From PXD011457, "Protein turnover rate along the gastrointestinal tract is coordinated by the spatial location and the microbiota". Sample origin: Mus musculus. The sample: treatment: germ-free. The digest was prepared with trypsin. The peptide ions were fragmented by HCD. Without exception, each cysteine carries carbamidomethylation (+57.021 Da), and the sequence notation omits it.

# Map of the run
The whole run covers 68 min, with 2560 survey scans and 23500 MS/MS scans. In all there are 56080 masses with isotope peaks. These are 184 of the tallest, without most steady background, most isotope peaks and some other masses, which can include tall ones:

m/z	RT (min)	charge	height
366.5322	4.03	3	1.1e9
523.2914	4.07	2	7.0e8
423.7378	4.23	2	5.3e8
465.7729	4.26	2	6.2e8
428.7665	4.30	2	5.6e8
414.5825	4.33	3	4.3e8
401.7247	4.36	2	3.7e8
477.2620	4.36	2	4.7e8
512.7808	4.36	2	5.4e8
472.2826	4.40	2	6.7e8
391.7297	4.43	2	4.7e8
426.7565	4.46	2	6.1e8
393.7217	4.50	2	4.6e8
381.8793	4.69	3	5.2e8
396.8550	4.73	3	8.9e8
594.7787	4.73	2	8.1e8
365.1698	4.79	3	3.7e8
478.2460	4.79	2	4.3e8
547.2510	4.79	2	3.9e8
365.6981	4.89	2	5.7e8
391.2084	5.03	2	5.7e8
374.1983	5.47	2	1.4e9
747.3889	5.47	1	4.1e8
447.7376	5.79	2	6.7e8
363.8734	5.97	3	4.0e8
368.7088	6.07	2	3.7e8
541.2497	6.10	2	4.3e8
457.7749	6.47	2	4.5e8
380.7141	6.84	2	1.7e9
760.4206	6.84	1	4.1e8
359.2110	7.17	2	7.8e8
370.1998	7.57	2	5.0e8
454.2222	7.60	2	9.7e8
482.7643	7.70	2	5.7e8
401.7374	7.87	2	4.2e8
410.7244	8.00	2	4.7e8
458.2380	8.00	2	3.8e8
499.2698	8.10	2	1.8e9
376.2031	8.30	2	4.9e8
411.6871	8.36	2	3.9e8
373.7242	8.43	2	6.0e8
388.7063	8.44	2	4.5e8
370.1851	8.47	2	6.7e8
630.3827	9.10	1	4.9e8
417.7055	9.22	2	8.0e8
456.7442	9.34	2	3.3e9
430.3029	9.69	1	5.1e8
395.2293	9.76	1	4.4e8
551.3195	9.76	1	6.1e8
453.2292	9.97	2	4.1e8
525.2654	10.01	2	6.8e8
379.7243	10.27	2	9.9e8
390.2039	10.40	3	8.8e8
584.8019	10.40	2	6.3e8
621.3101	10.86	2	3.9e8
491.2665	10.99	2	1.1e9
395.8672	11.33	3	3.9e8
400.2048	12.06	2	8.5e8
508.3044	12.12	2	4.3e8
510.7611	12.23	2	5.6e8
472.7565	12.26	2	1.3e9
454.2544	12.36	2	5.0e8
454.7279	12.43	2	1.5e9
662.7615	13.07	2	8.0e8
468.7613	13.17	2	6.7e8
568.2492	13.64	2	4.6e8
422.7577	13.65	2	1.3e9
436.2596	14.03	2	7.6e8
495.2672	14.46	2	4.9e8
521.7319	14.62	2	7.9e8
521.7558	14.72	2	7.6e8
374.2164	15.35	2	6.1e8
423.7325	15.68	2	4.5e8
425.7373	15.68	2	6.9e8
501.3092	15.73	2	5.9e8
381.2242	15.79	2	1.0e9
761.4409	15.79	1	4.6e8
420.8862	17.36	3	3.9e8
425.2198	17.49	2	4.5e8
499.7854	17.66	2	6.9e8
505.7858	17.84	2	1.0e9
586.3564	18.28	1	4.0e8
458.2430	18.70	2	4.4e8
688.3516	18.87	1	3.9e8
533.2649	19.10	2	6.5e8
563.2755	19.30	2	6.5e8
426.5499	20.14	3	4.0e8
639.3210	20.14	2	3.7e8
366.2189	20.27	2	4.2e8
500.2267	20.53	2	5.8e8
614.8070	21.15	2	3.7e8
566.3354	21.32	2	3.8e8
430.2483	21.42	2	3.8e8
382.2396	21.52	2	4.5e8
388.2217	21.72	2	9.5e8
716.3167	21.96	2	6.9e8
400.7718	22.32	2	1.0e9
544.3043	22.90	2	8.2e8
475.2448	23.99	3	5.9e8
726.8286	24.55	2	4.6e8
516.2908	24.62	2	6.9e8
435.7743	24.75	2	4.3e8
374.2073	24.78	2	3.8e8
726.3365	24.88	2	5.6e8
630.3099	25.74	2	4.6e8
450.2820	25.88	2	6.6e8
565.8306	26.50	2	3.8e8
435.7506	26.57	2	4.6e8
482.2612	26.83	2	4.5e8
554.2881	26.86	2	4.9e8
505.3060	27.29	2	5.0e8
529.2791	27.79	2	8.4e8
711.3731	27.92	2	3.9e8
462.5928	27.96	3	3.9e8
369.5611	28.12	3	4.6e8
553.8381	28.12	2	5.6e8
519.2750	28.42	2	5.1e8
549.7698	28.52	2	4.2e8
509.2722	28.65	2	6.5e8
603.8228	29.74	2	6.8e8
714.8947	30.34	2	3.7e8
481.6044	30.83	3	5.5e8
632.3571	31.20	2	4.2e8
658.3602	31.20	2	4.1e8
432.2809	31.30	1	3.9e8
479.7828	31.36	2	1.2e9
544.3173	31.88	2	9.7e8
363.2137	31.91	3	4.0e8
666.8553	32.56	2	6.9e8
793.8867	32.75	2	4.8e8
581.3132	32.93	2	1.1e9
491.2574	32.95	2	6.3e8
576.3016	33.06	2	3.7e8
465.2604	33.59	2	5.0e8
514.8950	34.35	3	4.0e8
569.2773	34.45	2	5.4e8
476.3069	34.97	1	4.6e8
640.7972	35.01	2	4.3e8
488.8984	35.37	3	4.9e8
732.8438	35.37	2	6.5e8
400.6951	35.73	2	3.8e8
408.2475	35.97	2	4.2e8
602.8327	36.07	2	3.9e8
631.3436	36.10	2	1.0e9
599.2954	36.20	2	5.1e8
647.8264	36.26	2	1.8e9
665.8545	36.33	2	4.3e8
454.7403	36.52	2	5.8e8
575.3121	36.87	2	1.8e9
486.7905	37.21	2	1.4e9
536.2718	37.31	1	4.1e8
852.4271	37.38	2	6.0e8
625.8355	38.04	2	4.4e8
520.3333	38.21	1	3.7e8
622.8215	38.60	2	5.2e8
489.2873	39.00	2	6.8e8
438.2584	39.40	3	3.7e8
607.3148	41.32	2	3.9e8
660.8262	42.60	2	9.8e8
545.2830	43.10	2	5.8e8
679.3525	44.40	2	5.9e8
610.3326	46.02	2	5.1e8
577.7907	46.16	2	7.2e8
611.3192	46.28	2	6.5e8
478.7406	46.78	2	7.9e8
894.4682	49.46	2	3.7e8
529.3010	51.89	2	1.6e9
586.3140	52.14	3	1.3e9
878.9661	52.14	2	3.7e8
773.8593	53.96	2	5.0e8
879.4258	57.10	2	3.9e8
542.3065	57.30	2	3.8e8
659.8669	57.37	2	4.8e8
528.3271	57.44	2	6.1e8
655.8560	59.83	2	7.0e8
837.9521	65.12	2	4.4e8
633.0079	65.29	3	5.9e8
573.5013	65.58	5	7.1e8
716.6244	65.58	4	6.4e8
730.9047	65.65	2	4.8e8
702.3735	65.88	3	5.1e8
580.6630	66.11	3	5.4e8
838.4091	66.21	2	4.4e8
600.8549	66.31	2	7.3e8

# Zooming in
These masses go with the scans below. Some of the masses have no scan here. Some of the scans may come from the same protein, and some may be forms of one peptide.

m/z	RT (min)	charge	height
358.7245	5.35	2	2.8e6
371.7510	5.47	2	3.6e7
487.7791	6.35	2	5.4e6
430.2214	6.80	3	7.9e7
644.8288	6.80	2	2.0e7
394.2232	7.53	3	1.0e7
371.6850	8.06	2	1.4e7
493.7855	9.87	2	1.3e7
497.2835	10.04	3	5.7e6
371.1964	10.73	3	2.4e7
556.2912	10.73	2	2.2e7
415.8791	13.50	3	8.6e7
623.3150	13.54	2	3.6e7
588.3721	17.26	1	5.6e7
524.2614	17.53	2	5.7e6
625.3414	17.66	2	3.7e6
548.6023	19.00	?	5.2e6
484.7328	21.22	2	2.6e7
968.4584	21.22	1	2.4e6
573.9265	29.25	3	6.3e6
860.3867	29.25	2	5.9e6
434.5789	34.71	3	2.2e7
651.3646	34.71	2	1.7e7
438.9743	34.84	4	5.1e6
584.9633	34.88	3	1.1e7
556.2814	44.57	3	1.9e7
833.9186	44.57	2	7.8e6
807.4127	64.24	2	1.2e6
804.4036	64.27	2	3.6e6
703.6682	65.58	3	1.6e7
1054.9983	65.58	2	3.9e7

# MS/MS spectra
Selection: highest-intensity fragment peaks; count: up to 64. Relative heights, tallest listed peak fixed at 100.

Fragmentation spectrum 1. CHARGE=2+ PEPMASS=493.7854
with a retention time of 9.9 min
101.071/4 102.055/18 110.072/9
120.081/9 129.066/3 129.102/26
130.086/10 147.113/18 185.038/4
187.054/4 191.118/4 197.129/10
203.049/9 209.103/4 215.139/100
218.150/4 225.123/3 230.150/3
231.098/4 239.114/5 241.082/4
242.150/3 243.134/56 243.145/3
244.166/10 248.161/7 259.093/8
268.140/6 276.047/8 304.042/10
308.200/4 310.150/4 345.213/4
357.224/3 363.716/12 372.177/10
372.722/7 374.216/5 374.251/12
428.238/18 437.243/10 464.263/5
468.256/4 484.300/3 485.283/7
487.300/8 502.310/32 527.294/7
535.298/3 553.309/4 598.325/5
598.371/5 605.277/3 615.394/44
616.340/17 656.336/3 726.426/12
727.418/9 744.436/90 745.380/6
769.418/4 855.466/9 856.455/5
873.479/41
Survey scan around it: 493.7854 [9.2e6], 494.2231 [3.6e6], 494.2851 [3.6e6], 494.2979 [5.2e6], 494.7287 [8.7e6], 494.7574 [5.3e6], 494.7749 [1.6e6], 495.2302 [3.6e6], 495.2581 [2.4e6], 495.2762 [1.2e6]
Possible sequences: {"LEEIQRAK": "99%"}
Protein: Espin (Espn, Q9ET47)
Ions assigned:
| m/z | ion |
|---|---|
| 101.071 | imm Q |
| 102.055 | imm E |
| 129.102 | y1-H2O |
| 130.086 | y1-NH3 |
| 147.113 | y1 |
| 215.139 | a2 |
| 218.150 | y2 |
| 225.123 | b2-H2O |
| 231.098 | internal EE-CO |
| 241.082 | internal EE-H2O |
| 242.150 | internal IQ |
| 243.134 | b2 |
| 243.145 | y4-NH3++ |
| 259.093 | internal EE |
| 308.200 | y5++ |
| 357.224 | y3-NH3 |
| 363.716 | y6-H2O++ |
| 372.177 | b3 |
| 372.722 | y6++ |
| 374.251 | y3 |
| 428.238 | y7-H2O++ |
| 437.243 | y7++ |
| 484.300 | y4-H2O |
| 485.283 | y4-NH3 |
| 502.310 | y4 |
| 527.294 | internal EIQR |
| 598.371 | y5-NH3 |
| 615.394 | y5 |
| 726.426 | y6-H2O |
| 744.436 | y6 |
| 769.418 | b6 |
| 855.466 | y7-H2O |
| 856.455 | y7-NH3 |
| 873.479 | y7 |

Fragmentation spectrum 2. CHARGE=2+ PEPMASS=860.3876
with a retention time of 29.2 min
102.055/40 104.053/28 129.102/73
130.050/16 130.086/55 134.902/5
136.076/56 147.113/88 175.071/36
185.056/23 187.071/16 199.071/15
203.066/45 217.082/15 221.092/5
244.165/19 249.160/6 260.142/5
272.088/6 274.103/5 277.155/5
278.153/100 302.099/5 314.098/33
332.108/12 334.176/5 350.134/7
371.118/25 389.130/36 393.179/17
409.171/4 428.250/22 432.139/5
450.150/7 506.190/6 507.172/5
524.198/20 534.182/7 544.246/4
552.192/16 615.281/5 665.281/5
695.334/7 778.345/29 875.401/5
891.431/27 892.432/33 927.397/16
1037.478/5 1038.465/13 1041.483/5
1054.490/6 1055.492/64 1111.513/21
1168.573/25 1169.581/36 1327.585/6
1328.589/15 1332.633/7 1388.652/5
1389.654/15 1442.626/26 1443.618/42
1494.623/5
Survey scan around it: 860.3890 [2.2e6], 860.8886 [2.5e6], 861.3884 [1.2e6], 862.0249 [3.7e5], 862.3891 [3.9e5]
Possible sequences: {"DSEGYIYARGSQDMK": "99%"}
Protein: Aminoacylase-1 (Acy1, Q99JW2)
Ions assigned:
| m/z | ion |
|---|---|
| 102.055 | imm E |
| 104.053 | imm M |
| 129.102 | y1-H2O |
| 130.086 | y1-NH3 |
| 136.076 | imm Y |
| 147.113 | y1 |
| 175.071 | a2 |
| 185.056 | b2-H2O |
| 187.071 | internal EG |
| 199.071 | internal SE-H2O |
| 203.066 | b2 |
| 217.082 | internal SE |
| 221.092 | internal GY |
| 249.160 | internal YI-CO |
| 260.142 | y2-H2O |
| 274.103 | internal SEG |
| 277.155 | internal YI |
| 278.153 | y2 |
| 314.098 | b3-H2O |
| 332.108 | b3 |
| 334.176 | internal GYI |
| 350.134 | internal EGY |
| 371.118 | b4-H2O |
| 389.130 | b4 |
| 393.179 | y3 |
| 524.198 | a5 |
| 534.182 | b5-H2O |
| 552.192 | b5 |
| 665.281 | b6 |
| 875.401 | y8-NH3 |
| 892.432 | y8 |
| 1037.478 | b9-H2O |
| 1038.465 | b9-NH3 |
| 1055.492 | b9 |
| 1168.573 | y10 |
| 1169.581 | y10 M+1 |
| 1327.585 | b12 |
| 1388.652 | y12 |
| 1442.626 | b13 |
| 1443.618 | b13 M+1 |

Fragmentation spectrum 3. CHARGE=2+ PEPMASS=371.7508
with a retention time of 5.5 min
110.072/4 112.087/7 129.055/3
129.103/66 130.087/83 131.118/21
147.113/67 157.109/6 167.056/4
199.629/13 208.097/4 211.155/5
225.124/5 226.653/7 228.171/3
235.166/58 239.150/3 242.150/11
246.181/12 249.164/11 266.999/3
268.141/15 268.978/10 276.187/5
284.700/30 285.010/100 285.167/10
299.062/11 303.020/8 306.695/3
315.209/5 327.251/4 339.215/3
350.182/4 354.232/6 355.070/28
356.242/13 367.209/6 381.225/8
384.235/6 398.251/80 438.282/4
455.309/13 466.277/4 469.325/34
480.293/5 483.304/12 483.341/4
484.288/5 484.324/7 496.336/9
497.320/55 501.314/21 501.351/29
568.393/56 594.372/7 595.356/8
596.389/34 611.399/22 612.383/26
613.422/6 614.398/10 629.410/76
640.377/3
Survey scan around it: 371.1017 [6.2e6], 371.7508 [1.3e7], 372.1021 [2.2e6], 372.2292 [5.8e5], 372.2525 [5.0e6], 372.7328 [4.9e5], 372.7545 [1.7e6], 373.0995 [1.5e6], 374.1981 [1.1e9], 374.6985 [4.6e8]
Possible sequences: {"LGRAVVK": "25%", "LGARVVK": "15%"}
The order of two neighbouring residues is in doubt.
Protein: Myosin light chain kinase, smooth muscle (Mylk, Q6PDN3), if the peptide is right
Ions assigned, taking the likeliest candidate:
| m/z | ion |
|---|---|
| 112.087 | imm R-NH3 |
| 129.103 | y1-H2O |
| 130.087 | y1-NH3 |
| 147.113 | y1 |
| 199.629 | b4++ |
| 228.171 | y2-H2O |
| 246.181 | y2 |
| 249.164 | b5++ |
| 285.167 | internal GRA |
| 306.695 | y6-NH3++ |
| 315.209 | y6++ |
| 381.225 | b4-NH3 |
| 384.235 | internal GRAV |
| 398.251 | b4 |
| 469.325 | a5 |
| 480.293 | b5-NH3 |
| 497.320 | b5 |
| 568.393 | a6 |
| 596.389 | b6 |
| 612.383 | y6-NH3 |
| 629.410 | y6 |

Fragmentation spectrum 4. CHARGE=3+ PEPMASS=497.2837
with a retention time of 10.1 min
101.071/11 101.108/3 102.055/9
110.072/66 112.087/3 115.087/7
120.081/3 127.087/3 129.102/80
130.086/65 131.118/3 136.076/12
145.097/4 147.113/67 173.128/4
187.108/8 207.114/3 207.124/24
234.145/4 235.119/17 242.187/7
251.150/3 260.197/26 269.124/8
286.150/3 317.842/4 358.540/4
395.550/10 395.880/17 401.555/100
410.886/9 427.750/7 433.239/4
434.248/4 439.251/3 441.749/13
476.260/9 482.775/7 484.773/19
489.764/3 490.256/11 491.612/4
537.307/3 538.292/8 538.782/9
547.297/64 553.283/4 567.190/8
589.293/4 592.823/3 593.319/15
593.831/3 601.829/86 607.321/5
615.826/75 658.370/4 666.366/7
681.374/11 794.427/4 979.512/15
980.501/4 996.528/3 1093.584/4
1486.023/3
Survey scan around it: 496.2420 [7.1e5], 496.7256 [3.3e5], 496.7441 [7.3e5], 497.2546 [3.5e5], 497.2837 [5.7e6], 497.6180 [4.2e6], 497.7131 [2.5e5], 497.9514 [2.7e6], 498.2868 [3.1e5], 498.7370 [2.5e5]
Possible sequences: {"ERQRLQANPHLK": "99%"}
Protein: Aminoacylase-1 (Acy1, Q99JW2)
Ions assigned:
| m/z | ion |
|---|---|
| 101.071 | imm Q |
| 101.108 | imm K |
| 102.055 | a1 |
| 110.072 | imm H |
| 112.087 | imm R-NH3 |
| 129.102 | y1-H2O |
| 130.086 | y1-NH3 |
| 147.113 | y1 |
| 207.124 | internal PH-CO |
| 235.119 | internal PH |
| 242.187 | y2-H2O |
| 251.150 | internal HL |
| 260.197 | y2 |
| 269.124 | b2-NH3 |
| 286.150 | b2 |
| 433.239 | b7-NH3++ |
| 441.749 | b7++ |
| 489.764 | b8-H2O++ |
| 490.256 | b8-NH3++ |
| 491.612 | p-NH3+++ |
| 538.292 | b9-H2O++ |
| 538.782 | b9-NH3++ |
| 547.297 | b9++ |
| 553.283 | b4-NH3 |
| 615.826 | b10++ |
| 666.366 | b5-NH3 |
| 794.427 | b6-NH3 |
| 979.512 | b8-NH3 |
| 996.528 | b8 |
| 1093.584 | b9 |

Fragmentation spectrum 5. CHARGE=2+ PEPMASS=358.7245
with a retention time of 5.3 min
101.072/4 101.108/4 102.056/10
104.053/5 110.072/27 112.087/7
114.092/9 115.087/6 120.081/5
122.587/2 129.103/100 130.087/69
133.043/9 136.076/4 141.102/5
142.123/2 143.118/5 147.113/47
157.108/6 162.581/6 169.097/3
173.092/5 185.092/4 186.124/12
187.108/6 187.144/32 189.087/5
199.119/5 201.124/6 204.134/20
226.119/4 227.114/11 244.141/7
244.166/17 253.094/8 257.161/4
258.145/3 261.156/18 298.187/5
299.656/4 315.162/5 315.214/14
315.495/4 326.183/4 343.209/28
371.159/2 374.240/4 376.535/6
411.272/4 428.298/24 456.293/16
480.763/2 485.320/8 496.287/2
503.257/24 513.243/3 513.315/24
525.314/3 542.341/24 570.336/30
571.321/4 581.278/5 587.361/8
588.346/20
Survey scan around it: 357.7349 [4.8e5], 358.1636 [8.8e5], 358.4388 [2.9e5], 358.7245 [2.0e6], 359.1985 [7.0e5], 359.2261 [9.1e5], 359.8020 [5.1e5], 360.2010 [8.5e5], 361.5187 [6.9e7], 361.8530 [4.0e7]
Possible sequences: {"RSVLGGK": "98%"}
Protein: Myosin light chain kinase, smooth muscle (Mylk, Q6PDN3)
Ions assigned:
| m/z | ion |
|---|---|
| 101.108 | imm K |
| 112.087 | imm R-NH3 |
| 129.103 | y1-H2O |
| 130.087 | y1-NH3 |
| 147.113 | y1 |
| 186.124 | y2-H2O |
| 187.108 | y2-NH3 |
| 204.134 | y2 |
| 227.114 | b2-NH3 |
| 244.141 | b2 |
| 257.161 | b5++ |
| 261.156 | y3 |
| 315.214 | a3 |
| 326.183 | b3-NH3 |
| 343.209 | b3 |
| 374.240 | y4 |
| 428.298 | a4 |
| 456.293 | b4 |
| 485.320 | a5 |
| 496.287 | b5-NH3 |
| 513.315 | b5 |
| 542.341 | a6 |
| 570.336 | b6 |

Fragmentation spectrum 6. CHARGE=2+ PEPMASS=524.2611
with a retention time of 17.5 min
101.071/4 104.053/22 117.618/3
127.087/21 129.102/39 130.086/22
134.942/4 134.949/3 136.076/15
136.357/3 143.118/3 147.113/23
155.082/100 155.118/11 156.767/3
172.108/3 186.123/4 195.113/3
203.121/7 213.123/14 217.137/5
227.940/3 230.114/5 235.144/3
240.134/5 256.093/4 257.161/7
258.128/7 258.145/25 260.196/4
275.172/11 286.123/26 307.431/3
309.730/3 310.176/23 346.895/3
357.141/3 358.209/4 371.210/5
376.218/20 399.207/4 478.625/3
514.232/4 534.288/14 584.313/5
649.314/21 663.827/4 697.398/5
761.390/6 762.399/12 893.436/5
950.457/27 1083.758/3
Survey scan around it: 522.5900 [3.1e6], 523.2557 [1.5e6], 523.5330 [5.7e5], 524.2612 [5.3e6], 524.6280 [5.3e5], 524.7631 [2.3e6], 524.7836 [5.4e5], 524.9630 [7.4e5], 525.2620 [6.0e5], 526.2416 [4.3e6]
Possible sequences: {"PGMIDSATQK": "99%"}
Protein: Fibrinogen gamma chain (Fgg, Q8VCM7)
Ions assigned:
| m/z | ion |
|---|---|
| 101.071 | imm Q |
| 104.053 | imm M |
| 127.087 | a2 |
| 129.102 | y1-H2O |
| 130.086 | y1-NH3 |
| 147.113 | y1 |
| 155.082 | b2 |
| 230.114 | internal TQ |
| 257.161 | y2-H2O |
| 258.128 | a3 |
| 258.145 | y2-NH3 |
| 275.172 | y2 |
| 286.123 | b3 |
| 358.209 | y3-H2O |
| 371.210 | a4 |
| 376.218 | y3 |
| 399.207 | b4 |
| 514.232 | b5 |
| 534.288 | y5 |
| 649.314 | y6 |
| 762.399 | y7 |
| 893.436 | y8 |
| 950.457 | y9 |

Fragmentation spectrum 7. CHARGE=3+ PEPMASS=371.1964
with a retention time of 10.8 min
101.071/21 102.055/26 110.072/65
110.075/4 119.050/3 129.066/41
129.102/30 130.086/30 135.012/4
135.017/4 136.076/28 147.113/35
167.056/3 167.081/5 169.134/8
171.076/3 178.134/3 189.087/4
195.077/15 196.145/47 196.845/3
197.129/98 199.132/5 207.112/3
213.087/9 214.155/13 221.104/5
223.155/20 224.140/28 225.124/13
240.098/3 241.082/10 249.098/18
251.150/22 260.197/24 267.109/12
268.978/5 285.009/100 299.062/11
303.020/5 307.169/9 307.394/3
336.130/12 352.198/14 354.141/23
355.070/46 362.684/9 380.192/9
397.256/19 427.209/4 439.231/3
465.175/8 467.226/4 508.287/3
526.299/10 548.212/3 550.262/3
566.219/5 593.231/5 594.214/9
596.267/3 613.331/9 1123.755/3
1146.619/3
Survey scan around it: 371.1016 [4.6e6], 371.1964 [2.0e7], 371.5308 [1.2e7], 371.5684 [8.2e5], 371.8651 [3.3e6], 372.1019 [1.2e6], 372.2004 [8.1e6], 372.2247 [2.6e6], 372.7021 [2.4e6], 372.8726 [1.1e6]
Possible sequences: {"QIQESEHIK": "99%"}
Protein: Myosin light chain kinase, smooth muscle (Mylk, Q6PDN3)
Ions assigned:
| m/z | ion |
|---|---|
| 101.071 | a1 |
| 102.055 | imm E |
| 110.072 | imm H |
| 129.102 | y1-H2O |
| 130.086 | y1-NH3 |
| 147.113 | y1 |
| 199.132 | y3++ |
| 214.155 | a2 |
| 224.140 | b2-H2O |
| 225.124 | b2-NH3 |
| 260.197 | y2 |
| 307.169 | y5++ |
| 336.130 | internal SEH-H2O |
| 352.198 | b3-H2O |
| 354.141 | internal SEH |
| 362.684 | y6-H2O++ |
| 380.192 | internal EHI |
| 397.256 | y3 |
| 427.209 | y7-NH3++ |
| 467.226 | internal SEHI |
| 508.287 | y4-H2O |
| 526.299 | y4 |
| 613.331 | y5 |

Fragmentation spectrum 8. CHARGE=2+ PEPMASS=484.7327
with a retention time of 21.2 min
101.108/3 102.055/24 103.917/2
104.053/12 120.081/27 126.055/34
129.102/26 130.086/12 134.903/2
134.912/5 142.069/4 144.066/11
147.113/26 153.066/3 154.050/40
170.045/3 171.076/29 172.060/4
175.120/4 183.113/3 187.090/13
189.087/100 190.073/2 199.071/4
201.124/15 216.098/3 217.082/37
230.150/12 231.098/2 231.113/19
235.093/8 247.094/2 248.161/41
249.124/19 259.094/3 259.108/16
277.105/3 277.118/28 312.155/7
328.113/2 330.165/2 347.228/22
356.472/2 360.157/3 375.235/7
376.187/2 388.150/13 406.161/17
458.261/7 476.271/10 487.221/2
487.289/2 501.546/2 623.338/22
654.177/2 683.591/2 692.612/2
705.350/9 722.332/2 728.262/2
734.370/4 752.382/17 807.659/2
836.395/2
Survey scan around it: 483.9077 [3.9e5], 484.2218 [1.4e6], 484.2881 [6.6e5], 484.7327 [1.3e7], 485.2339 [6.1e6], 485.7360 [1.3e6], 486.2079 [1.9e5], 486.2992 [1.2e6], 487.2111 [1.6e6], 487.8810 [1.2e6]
Possible sequences: {"SEEFEVTK": "99%"}
Protein: Myeloid-derived growth factor (Mydgf, Q9CPT4)
Ions assigned:
| m/z | ion |
|---|---|
| 101.108 | imm K |
| 102.055 | imm E |
| 120.081 | imm F |
| 129.102 | y1-H2O |
| 130.086 | y1-NH3 |
| 147.113 | y1 |
| 183.113 | internal VT-H2O |
| 189.087 | a2 |
| 199.071 | b2-H2O |
| 201.124 | internal VT |
| 217.082 | b2 |
| 230.150 | y2-H2O |
| 231.098 | internal EE-CO |
| 248.161 | y2 |
| 249.124 | internal EF-CO |
| 259.094 | internal EE |
| 259.108 | internal EF-H2O |
| 277.118 | internal EF |
| 312.155 | internal EVT-H2O |
| 328.113 | b3-H2O |
| 330.165 | internal EVT |
| 347.228 | y3 |
| 376.187 | internal FEV |
| 388.150 | internal EEF-H2O |
| 406.161 | internal EEF |
| 458.261 | y4-H2O |
| 476.271 | y4 |
| 623.338 | y5 |
| 734.370 | y6-H2O |
| 752.382 | y6 |

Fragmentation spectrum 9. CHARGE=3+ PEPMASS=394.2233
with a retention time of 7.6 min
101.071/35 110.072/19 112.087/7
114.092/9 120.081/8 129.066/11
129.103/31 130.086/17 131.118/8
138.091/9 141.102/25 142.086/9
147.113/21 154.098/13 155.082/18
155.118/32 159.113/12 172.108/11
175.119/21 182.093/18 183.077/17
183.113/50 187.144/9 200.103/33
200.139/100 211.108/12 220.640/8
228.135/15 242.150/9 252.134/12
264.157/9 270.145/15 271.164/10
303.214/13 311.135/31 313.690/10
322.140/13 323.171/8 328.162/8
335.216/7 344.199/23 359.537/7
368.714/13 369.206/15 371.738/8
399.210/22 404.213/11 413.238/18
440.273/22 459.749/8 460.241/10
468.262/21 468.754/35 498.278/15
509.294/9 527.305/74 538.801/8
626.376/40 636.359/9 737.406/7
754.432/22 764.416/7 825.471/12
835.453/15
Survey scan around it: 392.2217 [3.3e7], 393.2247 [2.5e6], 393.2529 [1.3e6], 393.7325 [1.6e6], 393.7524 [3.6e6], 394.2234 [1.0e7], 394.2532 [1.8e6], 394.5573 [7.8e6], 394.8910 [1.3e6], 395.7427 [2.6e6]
Possible sequences: {"NLQAQVSHRK": "99%"}
Protein: Peroxisomal acyl-coenzyme A oxidase 1 (Acox1, Q9R0H0)
Ions assigned:
| m/z | ion |
|---|---|
| 101.071 | imm Q |
| 110.072 | imm H |
| 112.087 | imm R-NH3 |
| 129.103 | y1-H2O |
| 130.086 | y1-NH3 |
| 147.113 | y1 |
| 172.108 | internal QA-CO |
| 200.103 | internal QA |
| 200.139 | a2 |
| 211.108 | b2-NH3 |
| 220.640 | y3++ |
| 228.135 | b2 |
| 242.150 | internal LQ |
| 264.157 | y4++ |
| 303.214 | y2 |
| 313.690 | y5++ |
| 328.162 | internal QAQ |
| 368.714 | y6-H2O++ |
| 369.206 | y6-NH3++ |
| 413.238 | y7++ |
| 440.273 | y3 |
| 468.262 | y8-H2O++ |
| 468.754 | y8-NH3++ |
| 509.294 | y4-H2O |
| 527.305 | y4 |
| 626.376 | y5 |
| 737.406 | y6-NH3 |
| 754.432 | y6 |
| 825.471 | y7 |

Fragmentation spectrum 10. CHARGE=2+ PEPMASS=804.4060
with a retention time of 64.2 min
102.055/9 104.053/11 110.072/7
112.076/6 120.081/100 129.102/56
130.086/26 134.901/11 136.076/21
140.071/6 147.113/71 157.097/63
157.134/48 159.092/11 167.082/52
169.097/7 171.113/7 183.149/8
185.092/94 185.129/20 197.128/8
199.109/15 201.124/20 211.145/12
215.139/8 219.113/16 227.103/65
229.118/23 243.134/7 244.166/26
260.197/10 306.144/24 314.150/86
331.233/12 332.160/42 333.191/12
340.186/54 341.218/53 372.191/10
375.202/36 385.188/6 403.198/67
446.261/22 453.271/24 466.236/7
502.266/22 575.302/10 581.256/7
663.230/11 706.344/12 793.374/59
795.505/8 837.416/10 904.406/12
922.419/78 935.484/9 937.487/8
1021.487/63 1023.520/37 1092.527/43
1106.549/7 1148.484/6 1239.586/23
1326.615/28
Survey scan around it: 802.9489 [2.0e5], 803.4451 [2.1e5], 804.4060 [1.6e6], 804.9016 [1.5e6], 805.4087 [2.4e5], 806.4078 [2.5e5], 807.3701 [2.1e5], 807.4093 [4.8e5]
Possible sequences: {"IAPSFAVESMEDALK": "99%"}
Protein: Carbamoyl-phosphate synthase [ammonia], mitochondrial (Cps1, Q8C196)
Ions assigned:
| m/z | ion |
|---|---|
| 102.055 | imm E |
| 104.053 | imm M |
| 120.081 | imm F |
| 129.102 | y1-H2O |
| 130.086 | y1-NH3 |
| 147.113 | y1 |
| 157.134 | a2 |
| 185.129 | b2 |
| 260.197 | y2 |
| 306.144 | internal SFA |
| 314.150 | internal PSF-H2O |
| 331.233 | y3 |
| 332.160 | internal PSF |
| 403.198 | internal APSF |
| 446.261 | y4 |
| 502.266 | internal PSFAV |
| 575.302 | y5 |
| 706.344 | y6 |
| 793.374 | y7 |
| 904.406 | y8-H2O |
| 922.419 | y8 |
| 1021.487 | y9 |
| 1092.527 | y10 |
| 1239.586 | y11 |
| 1326.615 | y12 |

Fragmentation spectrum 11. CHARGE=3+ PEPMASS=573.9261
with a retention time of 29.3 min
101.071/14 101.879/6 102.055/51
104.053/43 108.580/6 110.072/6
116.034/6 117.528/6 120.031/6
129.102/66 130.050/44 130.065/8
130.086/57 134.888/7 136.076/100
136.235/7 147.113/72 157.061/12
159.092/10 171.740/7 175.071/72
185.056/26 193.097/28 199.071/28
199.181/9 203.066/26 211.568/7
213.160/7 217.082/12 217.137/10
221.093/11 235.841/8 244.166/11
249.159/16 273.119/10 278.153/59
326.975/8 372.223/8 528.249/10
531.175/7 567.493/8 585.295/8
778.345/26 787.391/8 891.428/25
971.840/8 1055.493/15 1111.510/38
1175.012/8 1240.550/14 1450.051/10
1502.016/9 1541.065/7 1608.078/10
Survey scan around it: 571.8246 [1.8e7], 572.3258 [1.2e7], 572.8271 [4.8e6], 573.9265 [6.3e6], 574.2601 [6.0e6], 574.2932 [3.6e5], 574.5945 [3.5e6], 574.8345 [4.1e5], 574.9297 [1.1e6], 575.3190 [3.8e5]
Same neutral mass as scan 2, in a different charge state and at about the same time. Shared peaks include scan 2's b2, y1 and y2.
Possible sequences: {"DSEGYIYARGSQDMK": "90%"}
Protein: Aminoacylase-1 (Acy1, Q99JW2)
Ions assigned:
| m/z | ion |
|---|---|
| 101.071 | imm Q |
| 102.055 | imm E |
| 104.053 | imm M |
| 129.102 | y1-H2O |
| 130.086 | y1-NH3 |
| 136.076 | imm Y |
| 147.113 | y1 |
| 175.071 | a2 |
| 185.056 | b2-H2O |
| 193.097 | internal GY-CO |
| 199.071 | internal SE-H2O |
| 203.066 | b2 |
| 217.082 | internal SE |
| 221.093 | internal GY |
| 273.119 | internal GSQ |
| 278.153 | y2 |
| 528.249 | b9++ |

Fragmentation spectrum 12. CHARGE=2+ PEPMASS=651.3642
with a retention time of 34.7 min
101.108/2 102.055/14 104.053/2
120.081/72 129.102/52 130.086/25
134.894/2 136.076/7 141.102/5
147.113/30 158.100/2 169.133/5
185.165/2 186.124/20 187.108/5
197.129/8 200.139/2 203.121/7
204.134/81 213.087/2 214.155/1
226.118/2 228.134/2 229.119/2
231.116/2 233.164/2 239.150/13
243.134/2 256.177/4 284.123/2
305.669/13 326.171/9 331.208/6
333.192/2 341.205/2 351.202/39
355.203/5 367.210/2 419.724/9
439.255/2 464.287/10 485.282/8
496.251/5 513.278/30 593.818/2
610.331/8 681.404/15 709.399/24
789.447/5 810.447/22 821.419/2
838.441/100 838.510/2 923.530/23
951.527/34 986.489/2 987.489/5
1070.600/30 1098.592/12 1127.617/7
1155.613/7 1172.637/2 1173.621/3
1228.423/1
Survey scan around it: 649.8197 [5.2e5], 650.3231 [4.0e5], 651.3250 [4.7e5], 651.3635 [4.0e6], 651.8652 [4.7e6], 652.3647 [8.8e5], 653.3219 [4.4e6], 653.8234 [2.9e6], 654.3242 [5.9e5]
Possible sequences: {"VRAGEPVELFGK": "99%"}
Protein: Myosin light chain kinase, smooth muscle (Mylk, Q6PDN3)
Ions assigned:
| m/z | ion |
|---|---|
| 101.108 | imm K |
| 102.055 | imm E |
| 120.081 | imm F |
| 129.102 | y1-H2O |
| 130.086 | y1-NH3 |
| 147.113 | y1 |
| 169.133 | internal PV-CO |
| 186.124 | y2-H2O |
| 187.108 | y2-NH3 |
| 197.129 | internal PV |
| 204.134 | y2 |
| 229.119 | internal VE |
| 239.150 | b2-NH3 |
| 243.134 | internal EL |
| 256.177 | b2 |
| 284.123 | internal GEP |
| 305.669 | b6++ |
| 326.171 | internal EPV |
| 333.192 | y3-H2O |
| 351.202 | y3 |
| 355.203 | b7++ |
| 367.210 | b4-NH3 |
| 419.724 | b8++ |
| 439.255 | internal PVEL |
| 464.287 | y4 |
| 485.282 | a5 |
| 496.251 | b5-NH3 |
| 513.278 | b5 |
| 610.331 | b6 |
| 681.404 | a7 |
| 709.399 | b7 |
| 789.447 | y7 |
| 810.447 | a8 |
| 821.419 | b8-NH3 |
| 838.441 | b8 |
| 923.530 | a9 |
| 951.527 | b9 |
| 1070.600 | a10 |
| 1098.592 | b10 |
| 1127.617 | a11 |
| 1155.613 | b11 |

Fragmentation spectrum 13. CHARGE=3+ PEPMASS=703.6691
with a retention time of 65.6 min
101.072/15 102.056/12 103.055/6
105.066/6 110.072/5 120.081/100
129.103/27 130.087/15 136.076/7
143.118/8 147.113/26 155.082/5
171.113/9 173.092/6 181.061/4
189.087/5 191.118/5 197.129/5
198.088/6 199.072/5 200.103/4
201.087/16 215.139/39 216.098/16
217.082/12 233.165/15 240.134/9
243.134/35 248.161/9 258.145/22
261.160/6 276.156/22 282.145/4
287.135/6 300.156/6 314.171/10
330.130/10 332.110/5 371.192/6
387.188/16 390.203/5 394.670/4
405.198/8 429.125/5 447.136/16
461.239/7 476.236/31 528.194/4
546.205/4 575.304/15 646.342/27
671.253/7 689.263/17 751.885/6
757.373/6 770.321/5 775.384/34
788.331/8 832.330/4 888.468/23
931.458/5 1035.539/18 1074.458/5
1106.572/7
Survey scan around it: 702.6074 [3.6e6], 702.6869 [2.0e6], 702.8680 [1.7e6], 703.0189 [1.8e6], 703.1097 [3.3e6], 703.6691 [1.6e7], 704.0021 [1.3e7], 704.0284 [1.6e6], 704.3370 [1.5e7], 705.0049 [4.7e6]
Possible sequences: {"LESEDDVSQAFLEAVAEEK": "99%"}
Protein: Myosin light chain kinase, smooth muscle (Mylk, Q6PDN3)
Ions assigned:
| m/z | ion |
|---|---|
| 101.072 | imm Q |
| 102.056 | imm E |
| 120.081 | imm F |
| 129.103 | y1-H2O |
| 130.087 | y1-NH3 |
| 143.118 | internal AV-CO |
| 147.113 | y1 |
| 171.113 | internal AV |
| 173.092 | internal EA-CO |
| 189.087 | internal ES-CO |
| 198.088 | internal SQ-H2O |
| 199.072 | internal ES-H2O |
| 200.103 | internal QA |
| 201.087 | internal EA |
| 215.139 | a2 |
| 216.098 | internal SQ |
| 217.082 | internal ES |
| 233.165 | internal FL-CO |
| 243.134 | b2 |
| 258.145 | y2-H2O |
| 261.160 | internal FL |
| 276.156 | y2 |
| 282.145 | internal EAV-H2O |
| 287.135 | internal SQA |
| 300.156 | internal EAV |
| 314.171 | internal LEA |
| 330.130 | internal DDV |
| 332.110 | internal SED |
| 371.192 | internal EAVA |
| 387.188 | y3-H2O |
| 390.203 | internal FLE |
| 405.198 | y3 |
| 447.136 | internal SEDD |
| 461.239 | internal AFLE |
| 476.236 | y4 |
| 575.304 | y5 |
| 646.342 | y6 |
| 671.253 | b6-H2O |
| 689.263 | b6 |
| 757.373 | y7-H2O |
| 770.321 | b7-H2O |
| 775.384 | y7 |
| 788.331 | b7 |
| 888.468 | y8 |
| 1035.539 | y9 |
| 1074.458 | b10 |
| 1106.572 | y10 |

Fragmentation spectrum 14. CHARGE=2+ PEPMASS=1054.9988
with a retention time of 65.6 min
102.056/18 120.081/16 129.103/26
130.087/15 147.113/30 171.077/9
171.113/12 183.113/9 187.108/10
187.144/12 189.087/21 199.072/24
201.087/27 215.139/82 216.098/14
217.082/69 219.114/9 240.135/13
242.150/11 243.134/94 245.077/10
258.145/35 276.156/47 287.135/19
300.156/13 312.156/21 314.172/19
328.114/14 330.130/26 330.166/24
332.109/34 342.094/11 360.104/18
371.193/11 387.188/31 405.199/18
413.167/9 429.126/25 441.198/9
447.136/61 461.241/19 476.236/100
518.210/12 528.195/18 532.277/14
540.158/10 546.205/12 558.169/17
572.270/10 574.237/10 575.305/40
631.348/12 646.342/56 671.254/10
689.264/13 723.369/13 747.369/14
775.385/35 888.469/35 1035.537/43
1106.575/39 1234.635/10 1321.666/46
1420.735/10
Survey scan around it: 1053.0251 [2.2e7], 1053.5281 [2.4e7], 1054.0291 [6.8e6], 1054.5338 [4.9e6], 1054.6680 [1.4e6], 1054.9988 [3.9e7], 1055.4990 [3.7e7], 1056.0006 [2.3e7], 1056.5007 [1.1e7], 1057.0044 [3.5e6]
Same neutral mass as scan 13, in a different charge state and at about the same time. The peaks in common include that scan's y3, y4, y5, y6, y7, y8, y9 and y10.
Possible sequences: {"LESEDDVSQAFLEAVAEEK": "99%"}
Protein: Myosin light chain kinase, smooth muscle (Mylk, Q6PDN3)
Ions assigned:
| m/z | ion |
|---|---|
| 102.056 | imm E |
| 120.081 | imm F |
| 129.103 | y1-H2O |
| 130.087 | y1-NH3 |
| 147.113 | y1 |
| 171.113 | internal AV |
| 187.108 | internal VS |
| 189.087 | internal ES-CO |
| 199.072 | internal ES-H2O |
| 201.087 | internal EA |
| 215.139 | a2 |
| 216.098 | internal SQ |
| 217.082 | internal ES |
| 219.114 | internal AF |
| 242.150 | internal AVA |
| 243.134 | b2 |
| 245.077 | internal ED |
| 258.145 | y2-H2O |
| 276.156 | y2 |
| 287.135 | internal SQA |
| 300.156 | internal EAV |
| 312.156 | b3-H2O |
| 314.172 | internal LEA |
| 330.130 | internal DDV |
| 330.166 | b3 |
| 332.109 | internal SED |
| 342.094 | internal EDD-H2O |
| 360.104 | internal EDD |
| 371.193 | internal EAVA |
| 387.188 | y3-H2O |
| 405.199 | y3 |
| 441.198 | b4-H2O |
| 447.136 | internal SEDD |
| 461.241 | internal AFLE |
| 476.236 | y4 |
| 574.237 | b5 |
| 575.305 | y5 |
| 646.342 | y6 |
| 671.254 | b6-H2O |
| 689.264 | b6 |
| 775.385 | y7 |
| 888.469 | y8 |
| 1035.537 | y9 |
| 1106.575 | y10 |
| 1234.635 | y11 |
| 1321.666 | y12 |
| 1420.735 | y13 |

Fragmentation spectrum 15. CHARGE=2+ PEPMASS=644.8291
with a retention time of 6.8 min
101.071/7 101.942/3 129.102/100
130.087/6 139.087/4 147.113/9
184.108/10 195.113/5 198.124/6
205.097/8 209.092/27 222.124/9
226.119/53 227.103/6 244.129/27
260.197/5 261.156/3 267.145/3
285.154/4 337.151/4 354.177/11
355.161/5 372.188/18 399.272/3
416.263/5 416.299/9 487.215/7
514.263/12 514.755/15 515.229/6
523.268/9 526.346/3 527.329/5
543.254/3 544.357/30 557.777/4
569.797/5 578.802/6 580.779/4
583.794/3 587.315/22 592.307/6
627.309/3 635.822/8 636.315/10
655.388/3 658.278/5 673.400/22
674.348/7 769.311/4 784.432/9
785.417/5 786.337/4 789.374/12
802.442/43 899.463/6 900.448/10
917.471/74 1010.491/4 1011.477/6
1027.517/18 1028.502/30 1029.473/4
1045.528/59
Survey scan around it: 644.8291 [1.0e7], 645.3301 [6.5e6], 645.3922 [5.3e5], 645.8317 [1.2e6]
Possible sequences: {"DKQDEEQRLK": "99%"}
Protein: Calreticulin (Calr, P14211)
Ions assigned:
| m/z | ion |
|---|---|
| 101.071 | imm Q |
| 129.102 | y1-H2O |
| 130.087 | y1-NH3 |
| 147.113 | y1 |
| 226.119 | b2-H2O |
| 227.103 | b2-NH3 |
| 244.129 | b2 |
| 260.197 | y2 |
| 354.177 | b3-H2O |
| 355.161 | b3-NH3 |
| 372.188 | b3 |
| 399.272 | y3-NH3 |
| 416.299 | y3 |
| 487.215 | b4 |
| 514.263 | y8-H2O++ |
| 514.755 | y8-NH3++ |
| 515.229 | b8++ |
| 523.268 | y8++ |
| 526.346 | y4-H2O |
| 527.329 | y4-NH3 |
| 543.254 | internal EEQR |
| 544.357 | y4 |
| 578.802 | y9-NH3++ |
| 587.315 | y9++ |
| 635.822 | p-H2O++ |
| 636.315 | p-NH3++ |
| 655.388 | y5-H2O |
| 673.400 | y5 |
| 784.432 | y6-H2O |
| 785.417 | y6-NH3 |
| 802.442 | y6 |
| 899.463 | y7-H2O |
| 900.448 | y7-NH3 |
| 917.471 | y7 |
| 1027.517 | y8-H2O |
| 1028.502 | y8-NH3 |
| 1045.528 | y8 |

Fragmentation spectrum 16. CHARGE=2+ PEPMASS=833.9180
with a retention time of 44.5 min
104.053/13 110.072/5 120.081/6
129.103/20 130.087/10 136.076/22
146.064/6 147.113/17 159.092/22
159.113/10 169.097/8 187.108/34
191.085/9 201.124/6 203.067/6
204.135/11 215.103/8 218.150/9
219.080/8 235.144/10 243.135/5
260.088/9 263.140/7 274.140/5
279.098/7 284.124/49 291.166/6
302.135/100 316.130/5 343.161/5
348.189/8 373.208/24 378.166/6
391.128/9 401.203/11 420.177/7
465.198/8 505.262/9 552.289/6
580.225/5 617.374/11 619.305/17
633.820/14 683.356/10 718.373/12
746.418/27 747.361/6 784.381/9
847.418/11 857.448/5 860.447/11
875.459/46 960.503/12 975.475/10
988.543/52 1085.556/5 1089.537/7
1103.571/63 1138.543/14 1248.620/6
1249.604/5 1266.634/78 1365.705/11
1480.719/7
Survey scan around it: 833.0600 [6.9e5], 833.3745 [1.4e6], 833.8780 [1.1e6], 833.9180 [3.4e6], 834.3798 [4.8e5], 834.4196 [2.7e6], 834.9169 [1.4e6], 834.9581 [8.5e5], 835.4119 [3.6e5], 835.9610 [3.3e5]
Possible sequences: {"VSDVYDIEERLGSGK": "99%"}
Protein: Myosin light chain kinase, smooth muscle (Mylk, Q6PDN3)
Ions assigned:
| m/z | ion |
|---|---|
| 129.103 | y1-H2O |
| 130.087 | y1-NH3 |
| 136.076 | imm Y |
| 147.113 | y1 |
| 159.113 | a2 |
| 169.097 | b2-H2O |
| 187.108 | b2 |
| 203.067 | internal SD |
| 204.135 | y2 |
| 215.103 | internal DV |
| 235.144 | internal VY-CO |
| 243.135 | internal IE |
| 263.140 | internal VY |
| 274.140 | a3 |
| 279.098 | internal YD |
| 284.124 | b3-H2O |
| 291.166 | y3 |
| 302.135 | b3 |
| 348.189 | y4 |
| 373.208 | a4 |
| 378.166 | internal DVY |
| 401.203 | b4 |
| 465.198 | internal SDVY |
| 552.289 | y10++ |
| 617.374 | y6 |
| 633.820 | y11++ |
| 683.356 | y12++ |
| 746.418 | y7 |
| 784.381 | y14++ |
| 857.448 | y8-H2O |
| 875.459 | y8 |
| 988.543 | y9 |
| 1085.556 | y10-H2O |
| 1103.571 | y10 |
| 1248.620 | y11-H2O |
| 1249.604 | y11-NH3 |
| 1266.634 | y11 |
| 1365.705 | y12 |
| 1480.719 | y13 |
Apparently also in the isolation window: MSGDWELEVNGTEAK, 2+, precursor 833.37. Ions: y2 218.150, b2 219.080, b4 391.128, y5 505.262, y6 619.305, y7 718.373, y8 847.418, y9 960.503, y10 1089.537

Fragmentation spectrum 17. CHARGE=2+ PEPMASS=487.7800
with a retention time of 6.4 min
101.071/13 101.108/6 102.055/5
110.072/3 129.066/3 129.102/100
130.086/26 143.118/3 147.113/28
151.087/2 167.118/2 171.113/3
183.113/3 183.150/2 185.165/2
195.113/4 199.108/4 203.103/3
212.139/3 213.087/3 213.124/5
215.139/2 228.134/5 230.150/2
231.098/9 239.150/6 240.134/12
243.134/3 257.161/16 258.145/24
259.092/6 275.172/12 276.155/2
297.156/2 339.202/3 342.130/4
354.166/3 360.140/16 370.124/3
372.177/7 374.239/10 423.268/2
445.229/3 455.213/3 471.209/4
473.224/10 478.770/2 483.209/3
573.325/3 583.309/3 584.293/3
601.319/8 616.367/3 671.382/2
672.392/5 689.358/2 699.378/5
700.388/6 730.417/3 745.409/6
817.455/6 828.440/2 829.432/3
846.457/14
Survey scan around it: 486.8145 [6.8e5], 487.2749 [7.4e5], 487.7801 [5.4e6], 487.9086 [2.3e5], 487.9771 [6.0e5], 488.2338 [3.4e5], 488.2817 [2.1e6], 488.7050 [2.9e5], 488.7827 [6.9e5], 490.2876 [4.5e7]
Possible sequences: {"KTEEIVQK": "99%"}
Protein: Peroxisomal carnitine O-octanoyltransferase (Crot, Q9DC50)
Ions assigned:
| m/z | ion |
|---|---|
| 101.071 | imm Q |
| 101.108 | a1 |
| 102.055 | imm E |
| 129.102 | y1-H2O |
| 130.086 | y1-NH3 |
| 147.113 | y1 |
| 212.139 | b2-H2O |
| 213.124 | b2-NH3 |
| 230.150 | b2 |
| 257.161 | y2-H2O |
| 258.145 | y2-NH3 |
| 275.172 | y2 |
| 342.130 | internal TEE-H2O |
| 354.166 | internal EEI-H2O |
| 360.140 | internal TEE |
| 372.177 | internal EEI |
| 374.239 | y3 |
| 471.209 | b4-NH3 |
| 473.224 | internal TEEI |
| 478.770 | p-H2O++ |
| 573.325 | a5 |
| 583.309 | b5-H2O |
| 584.293 | b5-NH3 |
| 601.319 | b5 |
| 616.367 | y5 |
| 672.392 | a6 |
| 700.388 | b6 |
| 745.409 | y6 |
| 828.440 | b7 |
| 829.432 | y7-NH3 |
| 846.457 | y7 |

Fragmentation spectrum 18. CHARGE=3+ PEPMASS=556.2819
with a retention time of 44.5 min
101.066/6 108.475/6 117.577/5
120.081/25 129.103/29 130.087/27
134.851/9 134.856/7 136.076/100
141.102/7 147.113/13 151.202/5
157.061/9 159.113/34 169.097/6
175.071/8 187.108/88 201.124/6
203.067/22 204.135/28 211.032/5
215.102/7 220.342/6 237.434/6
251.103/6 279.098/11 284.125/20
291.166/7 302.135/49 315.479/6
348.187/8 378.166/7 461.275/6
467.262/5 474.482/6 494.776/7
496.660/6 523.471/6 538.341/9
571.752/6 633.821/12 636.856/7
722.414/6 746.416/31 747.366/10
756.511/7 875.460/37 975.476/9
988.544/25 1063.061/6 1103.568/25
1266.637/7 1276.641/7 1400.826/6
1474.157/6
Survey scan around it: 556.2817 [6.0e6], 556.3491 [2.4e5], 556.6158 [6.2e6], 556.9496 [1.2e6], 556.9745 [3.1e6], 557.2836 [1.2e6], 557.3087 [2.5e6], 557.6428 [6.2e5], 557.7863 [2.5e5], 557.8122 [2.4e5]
The same neutral mass as scan 16, in a different charge state and at about the same time. Shared peaks include that scan's y3, y4, y7, y8, y9, y10, y11 and y11++.
Possible sequences: {"VSDVYDIEERLGSGK": "99%"}
Protein: Myosin light chain kinase, smooth muscle (Mylk, Q6PDN3)
Ions assigned:
| m/z | ion |
|---|---|
| 129.103 | y1-H2O |
| 130.087 | y1-NH3 |
| 136.076 | imm Y |
| 147.113 | y1 |
| 159.113 | a2 |
| 169.097 | b2-H2O |
| 175.071 | internal SD-CO |
| 187.108 | b2 |
| 203.067 | internal SD |
| 204.135 | y2 |
| 215.102 | internal DV |
| 251.103 | internal YD-CO |
| 279.098 | internal YD |
| 284.125 | b3-H2O |
| 291.166 | y3 |
| 302.135 | b3 |
| 348.187 | y4 |
| 378.166 | internal DVY |
| 461.275 | y5 |
| 494.776 | y9++ |
| 633.821 | y11++ |
| 746.416 | y7 |
| 875.460 | y8 |
| 988.544 | y9 |
| 1103.568 | y10 |
| 1266.637 | y11 |

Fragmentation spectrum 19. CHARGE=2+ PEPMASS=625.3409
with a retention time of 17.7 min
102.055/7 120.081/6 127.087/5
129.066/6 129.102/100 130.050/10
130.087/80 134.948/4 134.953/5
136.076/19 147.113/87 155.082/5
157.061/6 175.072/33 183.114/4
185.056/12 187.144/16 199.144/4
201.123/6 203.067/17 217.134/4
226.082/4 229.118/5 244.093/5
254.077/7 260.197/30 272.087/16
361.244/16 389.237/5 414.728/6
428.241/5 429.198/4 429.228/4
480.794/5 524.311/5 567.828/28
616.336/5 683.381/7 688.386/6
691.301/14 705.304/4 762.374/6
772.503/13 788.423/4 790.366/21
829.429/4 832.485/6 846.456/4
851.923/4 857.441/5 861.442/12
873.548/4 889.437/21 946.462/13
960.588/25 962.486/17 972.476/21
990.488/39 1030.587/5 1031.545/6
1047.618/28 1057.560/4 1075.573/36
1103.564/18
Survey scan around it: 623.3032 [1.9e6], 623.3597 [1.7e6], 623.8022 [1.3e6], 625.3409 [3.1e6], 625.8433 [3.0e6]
Possible sequences: {"DSSSTGRVVTLK": "99%"}
Protein: Sickle tail protein (Skt, A2AQ25)
Ions assigned:
| m/z | ion |
|---|---|
| 129.102 | y1-H2O |
| 130.087 | y1-NH3 |
| 147.113 | y1 |
| 175.072 | a2 |
| 183.114 | internal VT-H2O |
| 185.056 | b2-H2O |
| 199.144 | internal VV |
| 201.123 | internal VT |
| 203.067 | b2 |
| 260.197 | y2 |
| 272.087 | b3-H2O |
| 361.244 | y3 |
| 480.794 | y9++ |
| 524.311 | y10++ |
| 567.828 | y11++ |
| 616.336 | p-H2O++ |
| 691.301 | b7 |
| 762.374 | a8 |
| 772.503 | y7 |
| 790.366 | b8 |
| 861.442 | a9 |
| 873.548 | y8 |
| 889.437 | b9 |
| 960.588 | y9 |
| 962.486 | a10 |
| 972.476 | b10-H2O |
| 990.488 | b10 |
| 1030.587 | y10-NH3 |
| 1047.618 | y10 |
| 1075.573 | a11 |
| 1103.564 | b11 |

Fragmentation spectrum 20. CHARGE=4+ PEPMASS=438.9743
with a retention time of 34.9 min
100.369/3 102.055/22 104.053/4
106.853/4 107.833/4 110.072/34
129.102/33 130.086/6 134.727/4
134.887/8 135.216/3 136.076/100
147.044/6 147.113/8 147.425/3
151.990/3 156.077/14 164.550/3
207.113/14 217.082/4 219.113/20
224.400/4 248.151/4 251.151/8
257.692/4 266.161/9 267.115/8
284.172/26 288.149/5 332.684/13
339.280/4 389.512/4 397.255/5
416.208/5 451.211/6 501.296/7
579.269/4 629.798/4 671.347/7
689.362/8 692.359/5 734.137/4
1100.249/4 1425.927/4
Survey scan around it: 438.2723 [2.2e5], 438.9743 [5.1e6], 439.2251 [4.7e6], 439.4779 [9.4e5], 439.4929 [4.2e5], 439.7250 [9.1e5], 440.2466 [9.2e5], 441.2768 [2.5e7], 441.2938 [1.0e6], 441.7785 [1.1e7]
Possible sequences: {"YMRQISEGVEYIHK": "99%"}
Protein: Myosin light chain kinase, smooth muscle (Mylk, Q6PDN3)
Ions assigned:
| m/z | ion |
|---|---|
| 102.055 | imm E |
| 104.053 | imm M |
| 110.072 | imm H |
| 129.102 | y1-H2O |
| 130.086 | y1-NH3 |
| 136.076 | imm Y |
| 147.113 | y1 |
| 217.082 | internal SE |
| 251.151 | internal IH |
| 266.161 | y2-H2O |
| 267.115 | a2 |
| 284.172 | y2 |
| 288.149 | internal MR |
| 397.255 | y3 |
| 416.208 | internal MRQ |
| 451.211 | b3 |
| 579.269 | b4 |
| 671.347 | y5-H2O |
| 689.362 | y5 |
| 692.359 | b5 |

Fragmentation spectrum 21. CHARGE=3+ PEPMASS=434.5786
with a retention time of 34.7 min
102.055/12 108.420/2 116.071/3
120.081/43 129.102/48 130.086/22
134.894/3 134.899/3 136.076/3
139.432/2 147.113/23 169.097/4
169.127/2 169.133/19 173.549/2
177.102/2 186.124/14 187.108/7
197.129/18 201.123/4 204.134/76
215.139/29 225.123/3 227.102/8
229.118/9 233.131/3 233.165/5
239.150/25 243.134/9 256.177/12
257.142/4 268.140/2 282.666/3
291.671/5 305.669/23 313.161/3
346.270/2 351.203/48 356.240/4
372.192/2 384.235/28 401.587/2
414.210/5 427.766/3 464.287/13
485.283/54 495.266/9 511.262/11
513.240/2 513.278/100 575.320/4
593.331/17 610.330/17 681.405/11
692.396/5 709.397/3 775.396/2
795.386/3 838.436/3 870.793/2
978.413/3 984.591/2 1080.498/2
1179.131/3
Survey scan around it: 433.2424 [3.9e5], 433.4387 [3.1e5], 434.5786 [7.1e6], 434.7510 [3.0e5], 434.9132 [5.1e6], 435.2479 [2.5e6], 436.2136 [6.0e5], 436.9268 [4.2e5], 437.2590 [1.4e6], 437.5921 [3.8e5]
The same neutral mass as scan 12, in a different charge state and at about the same time. Shared peaks include that scan's b6, b6++, b7, b8, y1, y2, y3 and y4.
Possible sequences: {"VRAGEPVELFGK": "99%"}
Protein: Myosin light chain kinase, smooth muscle (Mylk, Q6PDN3)
Ions assigned:
| m/z | ion |
|---|---|
| 102.055 | imm E |
| 120.081 | b2-NH3++ |
| 129.102 | y1-H2O |
| 130.086 | y1-NH3 |
| 147.113 | y1 |
| 169.133 | internal PV-CO |
| 186.124 | y2-H2O |
| 187.108 | y2-NH3 |
| 197.129 | internal PV |
| 201.123 | internal VE-CO |
| 204.134 | y2 |
| 215.139 | internal EL-CO |
| 225.123 | internal EL-H2O |
| 227.102 | internal EP |
| 229.118 | internal VE |
| 239.150 | b2-NH3 |
| 243.134 | internal EL |
| 256.177 | b2 |
| 257.142 | b5++ |
| 305.669 | b6++ |
| 351.203 | y3 |
| 356.240 | a4 |
| 384.235 | b4 |
| 414.210 | internal RAGE |
| 464.287 | y4 |
| 485.283 | a5 |
| 495.266 | b5-H2O |
| 513.278 | b5 |
| 575.320 | y5-H2O |
| 593.331 | y5 |
| 610.330 | b6 |
| 681.405 | a7 |
| 692.396 | y6 |
| 709.397 | b7 |
| 838.436 | b8 |

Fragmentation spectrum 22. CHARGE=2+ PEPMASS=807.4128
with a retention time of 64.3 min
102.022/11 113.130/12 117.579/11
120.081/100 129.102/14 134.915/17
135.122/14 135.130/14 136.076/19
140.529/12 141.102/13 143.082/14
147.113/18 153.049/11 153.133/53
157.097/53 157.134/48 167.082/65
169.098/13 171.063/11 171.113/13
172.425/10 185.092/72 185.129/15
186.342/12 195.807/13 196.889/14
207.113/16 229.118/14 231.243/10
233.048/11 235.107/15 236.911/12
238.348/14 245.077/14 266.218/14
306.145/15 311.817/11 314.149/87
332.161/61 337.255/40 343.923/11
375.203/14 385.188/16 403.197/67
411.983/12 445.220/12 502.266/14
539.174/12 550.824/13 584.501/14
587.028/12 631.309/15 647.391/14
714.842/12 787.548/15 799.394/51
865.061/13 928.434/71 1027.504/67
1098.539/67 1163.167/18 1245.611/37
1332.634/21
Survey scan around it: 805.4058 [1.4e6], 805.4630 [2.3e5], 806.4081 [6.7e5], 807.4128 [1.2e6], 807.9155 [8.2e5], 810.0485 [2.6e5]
Compared with scan 10, the neutral mass is about 6.01 Da heavier. Shared peaks include scan 10's b2. Shifted by that mass: that scan's y2 to 266.218, y3 to 337.255, y7 to 799.394, y8 to 928.434, y9 to 1027.504.
Possible sequences: {"IAPSFAVESMEDALK(+6)": "99%"}
Protein: Carbamoyl-phosphate synthase [ammonia], mitochondrial (Cps1, Q8C196)
Ions assigned:
| m/z | ion |
|---|---|
| 120.081 | imm F |
| 135.122 | y1-H2O |
| 153.133 | y1 |
| 157.134 | a2 |
| 185.129 | b2 |
| 266.218 | y2 |
| 306.145 | internal SFA |
| 314.149 | internal PSF-H2O |
| 332.161 | internal PSF |
| 337.255 | y3 |
| 403.197 | internal APSF |
| 502.266 | internal PSFAV |
| 631.309 | internal PSFAVE |
| 799.394 | y7 |
| 928.434 | y8 |
| 1027.504 | y9 |
| 1098.539 | y10 |
| 1245.611 | y11 |
| 1332.634 | y12 |

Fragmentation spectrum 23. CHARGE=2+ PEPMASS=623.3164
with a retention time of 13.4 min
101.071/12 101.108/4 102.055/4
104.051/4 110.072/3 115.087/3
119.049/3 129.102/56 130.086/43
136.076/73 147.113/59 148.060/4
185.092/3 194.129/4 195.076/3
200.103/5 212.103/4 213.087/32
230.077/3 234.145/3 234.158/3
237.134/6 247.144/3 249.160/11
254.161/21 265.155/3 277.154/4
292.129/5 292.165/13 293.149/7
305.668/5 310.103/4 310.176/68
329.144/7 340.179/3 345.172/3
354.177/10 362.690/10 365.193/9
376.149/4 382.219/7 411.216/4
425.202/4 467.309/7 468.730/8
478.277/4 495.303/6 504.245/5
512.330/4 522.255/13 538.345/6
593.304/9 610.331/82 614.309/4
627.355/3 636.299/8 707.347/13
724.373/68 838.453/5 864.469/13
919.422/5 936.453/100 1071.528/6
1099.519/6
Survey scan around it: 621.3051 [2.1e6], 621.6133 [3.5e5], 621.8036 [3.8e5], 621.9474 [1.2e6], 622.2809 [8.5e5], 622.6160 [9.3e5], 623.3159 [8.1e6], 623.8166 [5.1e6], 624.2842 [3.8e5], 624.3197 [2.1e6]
Possible sequences: {"PRQIDNPDYK": "99%"}
Protein: Calreticulin (Calr, P14211)
Ions assigned:
| m/z | ion |
|---|---|
| 101.071 | imm Q |
| 101.108 | imm K |
| 129.102 | y1-H2O |
| 130.086 | y1-NH3 |
| 136.076 | imm Y |
| 147.113 | y1 |
| 185.092 | internal PD-CO |
| 212.103 | internal NP |
| 213.087 | internal PD |
| 230.077 | internal DN |
| 237.134 | b2-NH3 |
| 254.161 | b2 |
| 292.165 | y2-H2O |
| 293.149 | y2-NH3 |
| 305.668 | b5++ |
| 310.176 | y2 |
| 354.177 | b6-NH3++ |
| 362.690 | b6++ |
| 365.193 | b3-NH3 |
| 376.149 | internal PDY |
| 382.219 | b3 |
| 411.216 | b7++ |
| 425.202 | y3 |
| 467.309 | a4 |
| 468.730 | b8++ |
| 478.277 | b4-NH3 |
| 495.303 | b4 |
| 504.245 | y4-H2O |
| 522.255 | y4 |
| 593.304 | b5-NH3 |
| 610.331 | b5 |
| 614.309 | p-H2O++ |
| 636.299 | y5 |
| 707.347 | b6-NH3 |
| 724.373 | b6 |
| 919.422 | b8-NH3 |
| 936.453 | b8 |
| 1071.528 | a9 |
| 1099.519 | b9 |

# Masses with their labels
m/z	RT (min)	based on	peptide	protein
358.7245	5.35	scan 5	RSVLGGK	Mylk
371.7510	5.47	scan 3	LGRAVVK (only a guess)	Mylk, if the peptide is right
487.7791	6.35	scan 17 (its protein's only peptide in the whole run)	KTEEIVQK	Crot (rests on one peptide)
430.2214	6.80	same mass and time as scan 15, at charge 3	DKQDEEQRLK	Calr
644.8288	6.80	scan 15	DKQDEEQRLK	Calr
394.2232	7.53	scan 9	NLQAQVSHRK	Acox1
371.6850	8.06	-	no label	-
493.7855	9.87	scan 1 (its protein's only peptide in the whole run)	LEEIQRAK	Espn (rests on one peptide)
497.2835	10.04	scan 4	ERQRLQANPHLK	Acy1
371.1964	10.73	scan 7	QIQESEHIK	Mylk
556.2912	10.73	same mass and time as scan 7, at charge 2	QIQESEHIK	Mylk
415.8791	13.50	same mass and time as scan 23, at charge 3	PRQIDNPDYK	Calr
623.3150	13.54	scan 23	PRQIDNPDYK	Calr
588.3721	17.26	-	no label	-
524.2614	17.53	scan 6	PGMIDSATQK	Fgg
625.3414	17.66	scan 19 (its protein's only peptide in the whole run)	DSSSTGRVVTLK	Skt (rests on one peptide)
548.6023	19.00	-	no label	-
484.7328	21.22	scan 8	SEEFEVTK	Mydgf
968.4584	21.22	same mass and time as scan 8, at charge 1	SEEFEVTK	Mydgf
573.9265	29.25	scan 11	DSEGYIYARGSQDMK	Acy1
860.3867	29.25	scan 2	DSEGYIYARGSQDMK	Acy1
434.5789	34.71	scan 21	VRAGEPVELFGK	Mylk
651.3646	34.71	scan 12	VRAGEPVELFGK	Mylk
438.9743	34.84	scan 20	YMRQISEGVEYIHK	Mylk
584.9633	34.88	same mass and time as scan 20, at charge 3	YMRQISEGVEYIHK	Mylk
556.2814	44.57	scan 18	VSDVYDIEERLGSGK	Mylk
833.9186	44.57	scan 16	VSDVYDIEERLGSGK	Mylk
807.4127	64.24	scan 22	IAPSFAVESMEDALK(+6)	Cps1
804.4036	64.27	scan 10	IAPSFAVESMEDALK	Cps1
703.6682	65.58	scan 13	LESEDDVSQAFLEAVAEEK	Mylk
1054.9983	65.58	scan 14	LESEDDVSQAFLEAVAEEK	Mylk

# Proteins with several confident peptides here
- Scans 2, 4 and 11: 2 peptides of Aminoacylase-1 (Acy1, Q99JW2). These scans cover residues 101-115 and 233-244 of its 408 residues.
- Scans 5, 7, 12, 13, 14, 16, 18, 20 and 21: 6 peptides of Myosin light chain kinase, smooth muscle (Mylk, Q6PDN3). These scans cover residues 969-975, 1271-1282, 1299-1307, 1482-1496, 1587-1600 and 1808-1826 of its 1941 residues. Scan 3 may belong here too.
- Scans 15 and 23: 2 peptides of Calreticulin (Calr, P14211). These scans cover residues 277-286 and 359-368 of its 416 residues.